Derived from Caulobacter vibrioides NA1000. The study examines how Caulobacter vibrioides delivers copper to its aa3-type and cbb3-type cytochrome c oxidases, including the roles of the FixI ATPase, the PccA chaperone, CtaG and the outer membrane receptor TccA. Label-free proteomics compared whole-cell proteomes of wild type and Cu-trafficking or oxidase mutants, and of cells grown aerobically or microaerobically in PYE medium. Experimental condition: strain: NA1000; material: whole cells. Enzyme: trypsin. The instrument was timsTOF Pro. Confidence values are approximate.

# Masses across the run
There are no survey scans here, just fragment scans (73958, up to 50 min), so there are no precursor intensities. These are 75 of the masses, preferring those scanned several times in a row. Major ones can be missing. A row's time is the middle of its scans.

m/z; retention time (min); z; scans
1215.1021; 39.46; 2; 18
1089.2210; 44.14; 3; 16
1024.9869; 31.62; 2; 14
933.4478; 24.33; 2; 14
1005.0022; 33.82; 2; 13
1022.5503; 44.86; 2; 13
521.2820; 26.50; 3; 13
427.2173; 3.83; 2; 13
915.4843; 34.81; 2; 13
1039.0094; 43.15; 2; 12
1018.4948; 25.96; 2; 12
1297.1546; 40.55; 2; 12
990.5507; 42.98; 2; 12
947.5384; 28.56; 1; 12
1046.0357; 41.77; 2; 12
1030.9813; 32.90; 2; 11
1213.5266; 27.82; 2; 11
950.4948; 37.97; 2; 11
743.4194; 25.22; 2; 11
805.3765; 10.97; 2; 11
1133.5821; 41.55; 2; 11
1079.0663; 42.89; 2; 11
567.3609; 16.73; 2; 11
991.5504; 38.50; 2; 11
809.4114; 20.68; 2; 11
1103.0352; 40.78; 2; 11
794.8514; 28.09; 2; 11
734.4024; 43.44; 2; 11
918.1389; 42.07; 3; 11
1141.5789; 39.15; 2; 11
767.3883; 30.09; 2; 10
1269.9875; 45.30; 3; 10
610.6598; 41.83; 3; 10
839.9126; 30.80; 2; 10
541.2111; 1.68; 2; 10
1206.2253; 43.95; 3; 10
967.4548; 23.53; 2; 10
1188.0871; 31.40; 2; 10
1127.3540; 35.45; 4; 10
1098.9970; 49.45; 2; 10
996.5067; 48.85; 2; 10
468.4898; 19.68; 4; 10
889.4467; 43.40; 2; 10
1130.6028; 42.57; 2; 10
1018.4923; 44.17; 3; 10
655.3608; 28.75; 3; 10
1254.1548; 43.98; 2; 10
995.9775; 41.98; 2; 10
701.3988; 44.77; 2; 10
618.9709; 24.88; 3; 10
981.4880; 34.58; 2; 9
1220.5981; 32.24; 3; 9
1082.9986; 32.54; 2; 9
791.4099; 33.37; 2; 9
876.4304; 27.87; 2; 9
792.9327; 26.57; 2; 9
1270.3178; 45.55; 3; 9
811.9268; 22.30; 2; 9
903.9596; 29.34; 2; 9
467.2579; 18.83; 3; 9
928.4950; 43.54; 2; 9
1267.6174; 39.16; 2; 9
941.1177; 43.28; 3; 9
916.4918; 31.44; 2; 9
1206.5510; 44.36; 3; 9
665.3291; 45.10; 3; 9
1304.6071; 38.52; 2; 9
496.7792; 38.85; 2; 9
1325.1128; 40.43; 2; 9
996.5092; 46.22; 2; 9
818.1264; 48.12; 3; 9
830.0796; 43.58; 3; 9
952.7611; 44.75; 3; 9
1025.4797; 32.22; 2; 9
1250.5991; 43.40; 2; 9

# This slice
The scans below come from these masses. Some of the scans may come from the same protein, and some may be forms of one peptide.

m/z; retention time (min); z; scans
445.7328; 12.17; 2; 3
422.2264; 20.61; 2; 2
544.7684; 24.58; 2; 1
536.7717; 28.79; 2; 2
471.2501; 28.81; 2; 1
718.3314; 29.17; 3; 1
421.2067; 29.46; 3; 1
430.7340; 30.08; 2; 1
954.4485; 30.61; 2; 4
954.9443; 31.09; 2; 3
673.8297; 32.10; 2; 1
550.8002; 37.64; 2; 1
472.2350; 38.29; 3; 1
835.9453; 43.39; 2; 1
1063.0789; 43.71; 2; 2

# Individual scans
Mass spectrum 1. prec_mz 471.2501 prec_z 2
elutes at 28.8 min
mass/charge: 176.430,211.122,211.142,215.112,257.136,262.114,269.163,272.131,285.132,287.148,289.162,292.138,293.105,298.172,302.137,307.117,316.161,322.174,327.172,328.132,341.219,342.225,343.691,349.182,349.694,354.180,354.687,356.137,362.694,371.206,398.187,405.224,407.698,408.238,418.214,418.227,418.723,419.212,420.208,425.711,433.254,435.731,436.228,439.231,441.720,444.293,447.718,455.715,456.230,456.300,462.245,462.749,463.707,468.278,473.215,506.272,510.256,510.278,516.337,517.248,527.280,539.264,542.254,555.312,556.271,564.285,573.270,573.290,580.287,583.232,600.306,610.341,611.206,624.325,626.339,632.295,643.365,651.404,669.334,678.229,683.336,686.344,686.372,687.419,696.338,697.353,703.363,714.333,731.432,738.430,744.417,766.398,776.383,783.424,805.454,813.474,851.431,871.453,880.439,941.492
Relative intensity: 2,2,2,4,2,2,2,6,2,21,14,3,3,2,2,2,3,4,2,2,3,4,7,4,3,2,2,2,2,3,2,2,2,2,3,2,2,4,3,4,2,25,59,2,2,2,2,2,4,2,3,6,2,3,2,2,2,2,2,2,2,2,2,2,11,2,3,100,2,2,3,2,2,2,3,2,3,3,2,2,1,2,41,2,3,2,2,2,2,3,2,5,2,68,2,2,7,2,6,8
Candidate: ASPLHFGGR [0.99]
Peak assignments:
y3: 289.16
y4: 436.23
y5: 573.29
y5^2: 287.15
y6: 686.37
y6^2: 343.69
y7: 783.42
y8^2: 435.73
b5: 506.27
b6^2: 327.17
y2-17: 215.11
y3-17: 272.13
y7-17: 766.40
precursor-18^2: 462.25
precursor: 941.49
int PL: 211.14
int HF: 285.13

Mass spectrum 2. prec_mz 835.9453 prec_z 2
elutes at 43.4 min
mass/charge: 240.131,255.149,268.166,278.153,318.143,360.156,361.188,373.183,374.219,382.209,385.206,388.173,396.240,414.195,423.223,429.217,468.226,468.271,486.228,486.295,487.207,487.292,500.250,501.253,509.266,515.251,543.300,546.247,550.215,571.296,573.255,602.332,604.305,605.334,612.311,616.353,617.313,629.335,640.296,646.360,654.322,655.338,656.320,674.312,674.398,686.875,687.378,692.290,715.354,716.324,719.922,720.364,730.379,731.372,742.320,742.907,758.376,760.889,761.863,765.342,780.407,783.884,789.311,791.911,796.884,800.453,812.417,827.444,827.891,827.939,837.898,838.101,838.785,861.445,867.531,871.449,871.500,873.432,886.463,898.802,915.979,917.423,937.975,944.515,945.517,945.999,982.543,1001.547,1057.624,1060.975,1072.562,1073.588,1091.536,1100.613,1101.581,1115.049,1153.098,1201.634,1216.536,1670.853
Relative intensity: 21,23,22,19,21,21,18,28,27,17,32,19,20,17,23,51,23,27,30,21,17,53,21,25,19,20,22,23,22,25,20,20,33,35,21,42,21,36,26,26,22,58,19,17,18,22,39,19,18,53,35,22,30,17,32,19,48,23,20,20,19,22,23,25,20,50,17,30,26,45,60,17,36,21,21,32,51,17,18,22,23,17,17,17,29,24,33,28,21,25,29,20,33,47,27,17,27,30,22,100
Candidate: WLEAATQALAEIQAR [0.99]
Peak assignments:
y3: 374.22
y4: 487.29
y5: 616.35
y6: 687.38
y7: 800.45
y8: 871.50
y10: 1100.61
y14^2: 742.91
b3: 429.22
b4: 500.25
b5: 571.30
y9-17: 982.54
b6-18: 654.32
precursor-17^2: 827.44
precursor-17^2 iso1: 827.94

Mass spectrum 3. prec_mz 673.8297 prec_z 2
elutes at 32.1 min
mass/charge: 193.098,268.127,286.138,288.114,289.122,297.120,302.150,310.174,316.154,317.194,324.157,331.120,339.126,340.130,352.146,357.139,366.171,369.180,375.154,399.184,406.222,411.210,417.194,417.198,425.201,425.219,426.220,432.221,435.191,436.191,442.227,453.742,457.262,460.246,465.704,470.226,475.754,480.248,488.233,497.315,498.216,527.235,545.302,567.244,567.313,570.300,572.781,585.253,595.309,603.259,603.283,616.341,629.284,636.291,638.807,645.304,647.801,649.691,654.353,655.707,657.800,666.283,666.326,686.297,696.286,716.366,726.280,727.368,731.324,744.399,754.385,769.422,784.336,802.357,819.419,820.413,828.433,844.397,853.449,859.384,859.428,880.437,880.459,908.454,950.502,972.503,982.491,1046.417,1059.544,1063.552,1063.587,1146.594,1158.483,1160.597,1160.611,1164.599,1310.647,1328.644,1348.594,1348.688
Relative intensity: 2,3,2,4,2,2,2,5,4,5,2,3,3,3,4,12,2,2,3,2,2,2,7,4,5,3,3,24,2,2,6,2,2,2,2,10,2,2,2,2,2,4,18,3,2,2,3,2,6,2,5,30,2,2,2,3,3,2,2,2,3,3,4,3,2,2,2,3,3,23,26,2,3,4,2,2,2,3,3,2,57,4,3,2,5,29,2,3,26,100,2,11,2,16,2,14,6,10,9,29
Candidate: GETSLDQALDAAR [0.99]
Peak assignments:
y3: 317.19
y4: 432.22
y5: 545.30
y6: 616.34
y7: 744.40
y8: 859.43
y9: 972.50
y10: 1059.54
y11: 1160.60
b3: 288.11
b4: 375.15
b5: 488.23
b6: 603.26
b7: 731.32
b8: 802.36
y7-17: 727.37
b4-18: 357.14
b5-18: 470.23
b6-18: 585.25
b8-18: 784.34
int TSLD: 417.20

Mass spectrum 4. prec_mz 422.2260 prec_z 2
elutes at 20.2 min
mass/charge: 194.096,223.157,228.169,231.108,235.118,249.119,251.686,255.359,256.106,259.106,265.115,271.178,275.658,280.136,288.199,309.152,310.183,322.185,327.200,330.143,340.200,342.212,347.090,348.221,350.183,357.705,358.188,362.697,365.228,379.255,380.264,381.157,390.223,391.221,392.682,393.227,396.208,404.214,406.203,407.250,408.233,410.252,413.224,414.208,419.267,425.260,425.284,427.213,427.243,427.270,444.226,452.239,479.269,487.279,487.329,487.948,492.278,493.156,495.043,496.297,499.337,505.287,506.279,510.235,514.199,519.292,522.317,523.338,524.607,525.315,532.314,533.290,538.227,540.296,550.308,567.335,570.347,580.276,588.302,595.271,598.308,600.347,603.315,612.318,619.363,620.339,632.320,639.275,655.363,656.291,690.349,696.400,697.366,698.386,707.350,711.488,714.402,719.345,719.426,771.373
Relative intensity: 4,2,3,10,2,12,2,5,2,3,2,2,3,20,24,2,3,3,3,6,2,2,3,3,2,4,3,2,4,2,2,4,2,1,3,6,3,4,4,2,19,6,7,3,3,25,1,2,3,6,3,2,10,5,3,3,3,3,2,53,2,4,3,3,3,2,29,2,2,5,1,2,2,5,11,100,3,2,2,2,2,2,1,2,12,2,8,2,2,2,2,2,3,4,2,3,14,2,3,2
Candidate: EFAAHLR [0.99]
Peak assignments:
y2: 288.20
y3: 425.26
y4: 496.30
y5: 567.34
y6: 714.40
y6^2: 357.71
y2-17: 271.18
y3-18: 407.25
y3-17: 408.23
y4-17: 479.27
y5-17: 550.31
y5-17^2: 275.66
b2-18: 259.11
b3-18: 330.14
a2: 249.12
precursor-18^2: 413.22
int AHL: 322.19

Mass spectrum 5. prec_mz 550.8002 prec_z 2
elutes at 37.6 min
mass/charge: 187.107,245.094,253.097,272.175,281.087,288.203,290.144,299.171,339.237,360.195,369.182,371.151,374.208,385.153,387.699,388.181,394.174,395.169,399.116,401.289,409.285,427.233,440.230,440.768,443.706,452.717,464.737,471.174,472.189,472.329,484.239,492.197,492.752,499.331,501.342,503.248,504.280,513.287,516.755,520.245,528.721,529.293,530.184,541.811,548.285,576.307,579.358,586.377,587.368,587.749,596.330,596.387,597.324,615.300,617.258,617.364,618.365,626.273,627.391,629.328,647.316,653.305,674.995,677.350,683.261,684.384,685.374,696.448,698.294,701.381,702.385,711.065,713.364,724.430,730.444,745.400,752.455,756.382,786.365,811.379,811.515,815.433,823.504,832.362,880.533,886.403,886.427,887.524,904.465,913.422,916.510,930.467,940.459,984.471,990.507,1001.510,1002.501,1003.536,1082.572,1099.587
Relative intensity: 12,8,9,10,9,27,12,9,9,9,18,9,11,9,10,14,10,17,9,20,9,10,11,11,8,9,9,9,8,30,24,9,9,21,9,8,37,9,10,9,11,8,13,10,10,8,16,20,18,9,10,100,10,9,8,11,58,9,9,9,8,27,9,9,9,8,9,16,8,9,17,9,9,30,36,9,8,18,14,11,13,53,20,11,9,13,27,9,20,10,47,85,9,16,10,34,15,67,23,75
Candidate: PSGEILVTER [0.99]
Peak assignments:
y4: 504.28
y5: 617.36
y6: 730.44
y8: 916.51
y9: 1003.54
b4: 371.15
b5: 484.24
b6: 597.32
y3-17: 388.18

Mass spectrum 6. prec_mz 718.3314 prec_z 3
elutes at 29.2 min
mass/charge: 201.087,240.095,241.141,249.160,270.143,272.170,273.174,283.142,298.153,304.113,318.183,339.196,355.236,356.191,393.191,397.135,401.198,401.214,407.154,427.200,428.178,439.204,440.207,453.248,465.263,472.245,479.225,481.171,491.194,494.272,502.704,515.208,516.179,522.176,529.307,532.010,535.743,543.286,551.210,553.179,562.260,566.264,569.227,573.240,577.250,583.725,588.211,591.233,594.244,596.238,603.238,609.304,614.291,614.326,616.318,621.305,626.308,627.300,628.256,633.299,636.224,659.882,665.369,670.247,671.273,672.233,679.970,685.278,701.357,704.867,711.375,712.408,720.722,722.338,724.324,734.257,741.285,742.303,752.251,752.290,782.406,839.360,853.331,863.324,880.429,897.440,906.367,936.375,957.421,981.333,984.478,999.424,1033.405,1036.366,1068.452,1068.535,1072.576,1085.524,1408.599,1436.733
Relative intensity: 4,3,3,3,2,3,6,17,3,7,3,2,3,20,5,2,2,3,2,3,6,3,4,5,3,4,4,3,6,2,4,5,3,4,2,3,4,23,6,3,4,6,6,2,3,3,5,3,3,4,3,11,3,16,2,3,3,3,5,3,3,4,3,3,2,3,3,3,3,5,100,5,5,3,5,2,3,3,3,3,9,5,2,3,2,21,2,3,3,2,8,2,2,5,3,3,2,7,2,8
Candidate: AVFYQDDTQTSDAPAAAEPR [0.99]
Peak assignments:
y2: 272.17
y3: 401.21
y4: 472.25
y5: 543.29
y6: 614.33
y7: 711.38
y7^2: 356.19
y8: 782.41
y9: 897.44
y10: 984.48
y11: 1085.52
b3: 318.18
b5: 609.30
b6: 724.32
b7: 839.36
b9: 1068.45
y9-17: 880.43
int AE: 201.09
int TSD: 304.11
int YQD: 407.15

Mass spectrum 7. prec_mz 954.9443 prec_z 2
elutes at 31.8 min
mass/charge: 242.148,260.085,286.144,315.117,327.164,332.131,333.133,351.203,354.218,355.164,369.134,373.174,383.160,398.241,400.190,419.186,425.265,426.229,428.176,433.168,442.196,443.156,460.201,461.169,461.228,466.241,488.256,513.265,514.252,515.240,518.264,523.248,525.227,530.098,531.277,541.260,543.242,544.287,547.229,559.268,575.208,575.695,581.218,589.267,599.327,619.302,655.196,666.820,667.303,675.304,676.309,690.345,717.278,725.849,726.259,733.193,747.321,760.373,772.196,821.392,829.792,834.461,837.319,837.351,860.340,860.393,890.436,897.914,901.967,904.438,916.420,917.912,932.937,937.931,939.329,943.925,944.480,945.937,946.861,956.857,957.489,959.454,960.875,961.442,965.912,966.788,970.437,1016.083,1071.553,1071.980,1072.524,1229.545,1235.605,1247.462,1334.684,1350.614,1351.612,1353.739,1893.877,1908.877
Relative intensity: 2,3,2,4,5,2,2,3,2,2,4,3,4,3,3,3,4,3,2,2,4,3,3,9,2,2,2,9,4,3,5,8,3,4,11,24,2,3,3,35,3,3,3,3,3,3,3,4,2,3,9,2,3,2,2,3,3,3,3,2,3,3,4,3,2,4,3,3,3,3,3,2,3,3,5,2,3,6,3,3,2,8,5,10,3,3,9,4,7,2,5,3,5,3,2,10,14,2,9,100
Candidate: MEAEGGVYLVN[Deamidated]EQQNAR [0.45]; MEAEGGVYLVNEQ[Deamidated]QNAR [0.30]
Peak assignments (first sequence):
y4: 488.26
y7: 860.39
y8: 959.45
y9: 1072.52
y10: 1235.61
y11: 1334.68
b3: 332.13
b4: 461.17
b6: 575.21
b8: 837.35
b4-18: 443.16
precursor-18^2: 945.94
precursor: 1908.88

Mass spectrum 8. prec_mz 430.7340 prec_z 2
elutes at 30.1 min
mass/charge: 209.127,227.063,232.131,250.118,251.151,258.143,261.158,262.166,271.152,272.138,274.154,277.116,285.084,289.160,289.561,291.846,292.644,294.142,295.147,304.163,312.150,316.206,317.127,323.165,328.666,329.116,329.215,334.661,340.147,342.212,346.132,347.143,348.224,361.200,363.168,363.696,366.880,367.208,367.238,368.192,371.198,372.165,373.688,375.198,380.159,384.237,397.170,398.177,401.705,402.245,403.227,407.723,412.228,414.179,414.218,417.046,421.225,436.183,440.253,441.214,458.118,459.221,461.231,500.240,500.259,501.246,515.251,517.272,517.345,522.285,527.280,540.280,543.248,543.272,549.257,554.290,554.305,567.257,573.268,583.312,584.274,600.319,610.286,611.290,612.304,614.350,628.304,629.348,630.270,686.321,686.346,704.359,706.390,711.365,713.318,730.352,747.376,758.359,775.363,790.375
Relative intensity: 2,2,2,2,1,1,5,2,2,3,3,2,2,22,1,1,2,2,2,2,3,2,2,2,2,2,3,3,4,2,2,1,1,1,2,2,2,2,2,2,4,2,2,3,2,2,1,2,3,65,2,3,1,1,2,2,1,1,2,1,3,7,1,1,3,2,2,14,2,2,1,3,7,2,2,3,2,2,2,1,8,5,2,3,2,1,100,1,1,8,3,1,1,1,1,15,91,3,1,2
Candidate: LFT[Dehydrated]DIGGR [0.90]
Peak assignments:
y3: 289.16
y4: 402.25
y5: 517.27
y7: 747.38
b2: 261.16
b4: 459.22
b7: 686.35
y3-18: 271.15
y3-17: 272.14
y4-18: 384.24
y5-17: 500.24
y7-17: 730.35
b4-18: 441.21
a3: 316.21

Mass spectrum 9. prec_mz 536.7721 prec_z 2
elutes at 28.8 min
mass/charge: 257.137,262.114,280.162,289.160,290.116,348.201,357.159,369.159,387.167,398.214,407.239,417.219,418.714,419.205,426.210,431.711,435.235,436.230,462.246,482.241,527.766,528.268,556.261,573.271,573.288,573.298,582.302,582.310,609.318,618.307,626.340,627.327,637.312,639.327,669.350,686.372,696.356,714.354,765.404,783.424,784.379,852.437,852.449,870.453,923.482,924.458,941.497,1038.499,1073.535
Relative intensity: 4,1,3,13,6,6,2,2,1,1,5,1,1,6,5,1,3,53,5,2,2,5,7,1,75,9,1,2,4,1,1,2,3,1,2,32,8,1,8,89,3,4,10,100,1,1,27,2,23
Relative to scan 1, the neutral mass is about 131.04 Da heavier. Recurring here: that scan's y3, y4, y5, y6 and y7. Moved by the same mass: scan 1's b5 to 637.31 (b6 here).
Candidate: MASPLHFGGR [0.99]
Peak assignments:
y3: 289.16
y4: 436.23
y5: 573.29
y6: 686.37
y7: 783.42
y8: 870.45
y9: 941.50
b3: 290.12
b4: 387.17
b6: 637.31
b7: 784.38
y4-17: 419.21
y5-17: 556.26
y6-17: 669.35
y8-18: 852.45
y9-18: 923.48
y9-17: 924.46
y9-18^2: 462.25
b4-18: 369.16
b5-18: 482.24
a6: 609.32
precursor-18^2: 527.77
int PLH: 348.20
int SPLH: 435.24

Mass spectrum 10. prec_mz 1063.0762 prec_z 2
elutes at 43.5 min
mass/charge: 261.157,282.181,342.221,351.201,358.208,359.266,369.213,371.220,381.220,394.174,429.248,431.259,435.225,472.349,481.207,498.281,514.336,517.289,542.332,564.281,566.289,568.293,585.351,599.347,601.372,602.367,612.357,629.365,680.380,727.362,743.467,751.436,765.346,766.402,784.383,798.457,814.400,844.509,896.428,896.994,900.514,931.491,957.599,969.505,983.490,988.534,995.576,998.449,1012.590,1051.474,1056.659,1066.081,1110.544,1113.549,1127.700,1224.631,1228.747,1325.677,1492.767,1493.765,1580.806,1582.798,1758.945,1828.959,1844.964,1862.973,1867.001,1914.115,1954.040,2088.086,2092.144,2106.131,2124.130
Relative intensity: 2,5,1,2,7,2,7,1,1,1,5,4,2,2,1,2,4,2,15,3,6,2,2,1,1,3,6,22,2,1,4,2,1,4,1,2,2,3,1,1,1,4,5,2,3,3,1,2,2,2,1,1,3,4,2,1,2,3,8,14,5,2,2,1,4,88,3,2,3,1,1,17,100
Candidate: AVYTFSNNTAVLTGDVILVK [0.90]
Peak assignments:
y3: 359.27
y4: 472.35
y7: 743.47
y8: 844.51
y9: 957.60
y10: 1056.66
y11: 1127.70
y12: 1228.75
b4: 435.23
b9: 998.45
y18-17^2: 969.51
b5-18: 564.28
b7-18: 765.35
b10-18: 1051.47
b18-17: 1862.97

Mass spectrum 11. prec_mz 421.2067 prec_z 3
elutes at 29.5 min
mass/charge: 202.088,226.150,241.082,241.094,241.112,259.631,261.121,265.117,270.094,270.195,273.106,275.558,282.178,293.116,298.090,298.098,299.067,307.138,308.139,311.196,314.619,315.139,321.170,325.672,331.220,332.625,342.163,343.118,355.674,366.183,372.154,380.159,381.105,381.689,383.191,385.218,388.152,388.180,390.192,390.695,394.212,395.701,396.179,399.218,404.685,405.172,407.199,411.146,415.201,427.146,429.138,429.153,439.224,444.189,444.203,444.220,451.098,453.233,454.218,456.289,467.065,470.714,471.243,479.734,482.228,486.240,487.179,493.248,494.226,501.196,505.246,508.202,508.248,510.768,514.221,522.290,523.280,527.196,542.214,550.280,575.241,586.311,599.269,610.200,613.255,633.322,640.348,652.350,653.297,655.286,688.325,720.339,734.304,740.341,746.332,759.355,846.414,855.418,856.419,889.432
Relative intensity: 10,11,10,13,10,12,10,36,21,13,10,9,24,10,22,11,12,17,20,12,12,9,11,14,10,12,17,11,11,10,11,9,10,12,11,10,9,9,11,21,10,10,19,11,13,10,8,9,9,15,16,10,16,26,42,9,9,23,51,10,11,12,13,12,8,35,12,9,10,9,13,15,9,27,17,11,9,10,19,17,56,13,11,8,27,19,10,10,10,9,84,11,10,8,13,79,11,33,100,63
Candidate: IEYPALMHC[Carbamidomethyl]K [0.99]
Peak assignments:
y2: 307.14
y3: 444.20
y4: 575.24
y5: 688.33
y6: 759.36
y7: 856.42
b3-18: 388.18
precursor-18^3: 415.20
int PAL: 282.18
int MHC[Carbamidomethyl]: 429.14
int PALMH: 550.28

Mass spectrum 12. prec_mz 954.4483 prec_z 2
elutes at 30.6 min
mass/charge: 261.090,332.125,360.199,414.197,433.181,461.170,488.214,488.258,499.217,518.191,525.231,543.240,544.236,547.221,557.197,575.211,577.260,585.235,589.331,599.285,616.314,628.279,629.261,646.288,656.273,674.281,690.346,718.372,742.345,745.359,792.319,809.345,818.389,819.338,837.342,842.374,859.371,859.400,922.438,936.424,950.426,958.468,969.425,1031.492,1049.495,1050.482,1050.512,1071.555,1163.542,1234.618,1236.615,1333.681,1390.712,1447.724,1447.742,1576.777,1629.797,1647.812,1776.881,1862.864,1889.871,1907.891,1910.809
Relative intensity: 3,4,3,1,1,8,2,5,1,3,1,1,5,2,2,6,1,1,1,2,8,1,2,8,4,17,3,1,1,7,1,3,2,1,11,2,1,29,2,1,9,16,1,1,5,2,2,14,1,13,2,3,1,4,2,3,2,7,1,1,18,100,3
Candidate: MEAEGGVYLVNEQQNAR [0.99]
Peak assignments:
y3: 360.20
y4: 488.26
y5: 616.31
y6: 745.36
y7: 859.40
y8: 958.47
y9: 1071.56
y10: 1234.62
y11: 1333.68
y12: 1390.71
y13: 1447.72
y14: 1576.78
y15: 1647.81
b2: 261.09
b3: 332.13
b4: 461.17
b5: 518.19
b6: 575.21
b7: 674.28
b8: 837.34
b9: 950.43
b10: 1049.50
b11: 1163.54
y5-17: 599.29
y7-17: 842.37
y15-18: 1629.80
b6-18: 557.20
b7-18: 656.27
b8-18: 819.34
b10-18: 1031.49
a6: 547.22
a7: 646.29
a8: 809.35
a9: 922.44
precursor: 1907.89

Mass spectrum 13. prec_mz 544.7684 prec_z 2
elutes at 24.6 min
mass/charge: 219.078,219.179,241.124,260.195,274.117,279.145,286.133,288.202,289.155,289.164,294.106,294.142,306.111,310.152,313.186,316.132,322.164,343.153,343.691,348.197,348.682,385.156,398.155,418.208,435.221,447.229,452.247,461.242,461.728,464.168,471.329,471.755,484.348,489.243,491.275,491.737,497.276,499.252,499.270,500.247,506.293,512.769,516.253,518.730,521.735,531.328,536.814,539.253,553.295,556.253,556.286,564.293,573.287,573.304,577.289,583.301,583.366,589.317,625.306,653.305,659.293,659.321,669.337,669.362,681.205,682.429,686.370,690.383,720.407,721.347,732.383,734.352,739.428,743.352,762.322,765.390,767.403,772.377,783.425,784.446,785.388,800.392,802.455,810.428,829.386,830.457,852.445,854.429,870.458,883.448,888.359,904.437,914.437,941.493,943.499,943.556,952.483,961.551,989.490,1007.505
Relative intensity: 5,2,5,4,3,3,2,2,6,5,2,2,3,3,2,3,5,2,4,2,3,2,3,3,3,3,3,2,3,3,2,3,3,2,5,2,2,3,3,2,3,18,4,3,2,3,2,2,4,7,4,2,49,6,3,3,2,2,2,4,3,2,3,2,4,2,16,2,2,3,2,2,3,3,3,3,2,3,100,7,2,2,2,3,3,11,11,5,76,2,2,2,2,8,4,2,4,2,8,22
Against scan 9, this peptide measures about 15.99 Da heavier. Shared peaks include scan 9's y3, y5, y6, y7, y8 and y9. Moved by the same mass: that scan's b3 to 306.11, b6 to 653.31.
Candidate: M[Oxidation]ASPLHFGGR [0.99]
Peak assignments:
y3: 289.16
y5: 573.29
y6: 686.37
y6^2: 343.69
y7: 783.43
y8: 870.46
y9: 941.49
b2: 219.08
b3: 306.11
b5: 516.25
b6: 653.31
y5-17: 556.25
y6-17: 669.34
y8-18: 852.45
b4-18: 385.16
b5-64: 452.25
precursor-64^2: 512.77

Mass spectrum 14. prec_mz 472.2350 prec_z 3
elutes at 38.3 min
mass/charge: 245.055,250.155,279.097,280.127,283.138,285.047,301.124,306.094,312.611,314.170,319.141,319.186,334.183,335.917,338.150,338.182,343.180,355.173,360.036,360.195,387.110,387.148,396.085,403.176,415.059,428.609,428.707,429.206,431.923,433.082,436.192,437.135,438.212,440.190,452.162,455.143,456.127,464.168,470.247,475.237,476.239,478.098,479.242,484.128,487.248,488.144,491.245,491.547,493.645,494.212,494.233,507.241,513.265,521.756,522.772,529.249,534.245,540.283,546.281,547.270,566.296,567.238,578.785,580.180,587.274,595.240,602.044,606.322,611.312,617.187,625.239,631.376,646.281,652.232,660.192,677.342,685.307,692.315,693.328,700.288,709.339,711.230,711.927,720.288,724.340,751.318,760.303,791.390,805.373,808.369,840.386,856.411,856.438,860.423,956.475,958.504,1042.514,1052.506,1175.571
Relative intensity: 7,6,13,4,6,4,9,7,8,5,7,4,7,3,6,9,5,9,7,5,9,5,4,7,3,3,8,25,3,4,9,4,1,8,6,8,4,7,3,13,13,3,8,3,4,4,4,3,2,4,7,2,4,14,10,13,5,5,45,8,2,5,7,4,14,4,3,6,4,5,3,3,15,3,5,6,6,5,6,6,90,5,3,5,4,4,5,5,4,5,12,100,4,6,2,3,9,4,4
Candidate: AGIMSVFYAHYR [0.99]
Peak assignments:
y2: 338.18
y3: 475.24
y4: 546.28
y5: 709.34
y5^2: 355.17
y6: 856.41
y6^2: 428.71
y8: 1042.51
y8^2: 521.76
y9^2: 587.27
y4-17: 529.25
y5-17: 692.32

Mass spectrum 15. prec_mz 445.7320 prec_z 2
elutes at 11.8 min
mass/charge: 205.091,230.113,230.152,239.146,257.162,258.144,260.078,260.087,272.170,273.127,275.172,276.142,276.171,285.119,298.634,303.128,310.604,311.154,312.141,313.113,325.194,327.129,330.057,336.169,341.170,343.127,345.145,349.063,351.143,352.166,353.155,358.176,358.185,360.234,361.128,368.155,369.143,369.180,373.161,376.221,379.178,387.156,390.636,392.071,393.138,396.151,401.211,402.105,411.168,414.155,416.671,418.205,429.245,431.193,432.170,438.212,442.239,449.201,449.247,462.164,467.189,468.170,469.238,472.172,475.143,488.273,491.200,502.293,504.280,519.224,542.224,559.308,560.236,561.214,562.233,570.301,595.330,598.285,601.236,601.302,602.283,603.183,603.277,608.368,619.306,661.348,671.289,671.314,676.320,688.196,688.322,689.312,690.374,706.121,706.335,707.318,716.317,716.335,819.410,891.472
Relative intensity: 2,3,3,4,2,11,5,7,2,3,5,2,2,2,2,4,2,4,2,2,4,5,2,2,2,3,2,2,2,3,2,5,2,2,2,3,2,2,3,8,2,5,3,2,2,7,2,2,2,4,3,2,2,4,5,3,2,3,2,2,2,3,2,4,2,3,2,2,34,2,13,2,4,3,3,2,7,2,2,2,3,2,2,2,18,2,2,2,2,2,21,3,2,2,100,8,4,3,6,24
Candidate: AISDGATQK [0.99]
Peak assignments:
y2: 275.17
y3: 376.22
y5: 504.28
y6: 619.31
y7: 706.34
y8: 819.41
y2-18: 257.16
y2-17: 258.14
y4-18: 429.25
y6-18: 601.30
y6-17: 602.28
y7-18: 688.32
y7-17: 689.31
y8-18^2: 401.21
b4-18: 369.18
b7-18: 598.29
int TQ: 230.11
int SDG: 260.09
int GATQ: 358.18

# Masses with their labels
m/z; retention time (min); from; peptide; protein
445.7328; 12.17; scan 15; AISDGATQK; Glucose / sorbosone dehydrogenase (A0A0H3C7S1)
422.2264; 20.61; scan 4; EFAAHLR; miaA
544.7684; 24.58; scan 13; M[Oxidation]ASPLHFGGR; Glucose / sorbosone dehydrogenase (A0A0H3C7S1)
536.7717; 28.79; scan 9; MASPLHFGGR; Glucose / sorbosone dehydrogenase (A0A0H3C7S1)
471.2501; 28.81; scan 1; ASPLHFGGR; Glucose / sorbosone dehydrogenase (A0A0H3C7S1)
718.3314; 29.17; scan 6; AVFYQDDTQTSDAPAAAEPR; OstA-like protein (A0A0H3CDU2)
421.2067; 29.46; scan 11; IEYPALMHC[Carbamidomethyl]K; ctpA
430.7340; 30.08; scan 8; LFT[Dehydrated]DIGGR; Glucose / sorbosone dehydrogenase (A0A0H3C7S1)
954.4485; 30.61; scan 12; MEAEGGVYLVNEQQNAR; OstA-like protein (A0A0H3CDU2)
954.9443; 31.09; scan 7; MEAEGGVYLVN[Deamidated]EQQNAR (only a guess); OstA-like protein (A0A0H3CDU2), if the peptide is right
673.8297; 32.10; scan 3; GETSLDQALDAAR; miaA
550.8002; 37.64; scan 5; PSGEILVTER; Glucose / sorbosone dehydrogenase (A0A0H3C7S1)
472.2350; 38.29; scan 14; AGIMSVFYAHYR; ctpA
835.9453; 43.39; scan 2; WLEAATQALAEIQAR; miaA
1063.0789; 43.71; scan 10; AVYTFSNNTAVLTGDVILVK; OstA-like protein (A0A0H3CDU2)

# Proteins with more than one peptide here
- Scans 1, 5, 8, 9, 13 and 15: 5 peptides of Glucose / sorbosone dehydrogenase (CCNA_01575, A0A0H3C7S1). These scans cover residues 81-90, 178-187, 303-311 and 371-378 of its 408 residues.
- Scans 2, 3 and 4: 3 peptides of tRNA dimethylallyltransferase (miaA, B8GXU1). These scans cover residues 83-97 and 251-270 of its 296 residues.
- Scans 6, 10 and 12: 3 peptides of OstA-like protein (CCNA_03715, A0A0H3CDU2). These scans cover residues 92-108, 112-131 and 167-186 of its 186 residues. Scan 7 may belong here too.
- Scans 11 and 14: 2 peptides of Protein tyrosine phosphatase CtpA (ctpA, A0A0H3C5L5). These scans cover residues 115-124 and 130-141 of its 221 residues.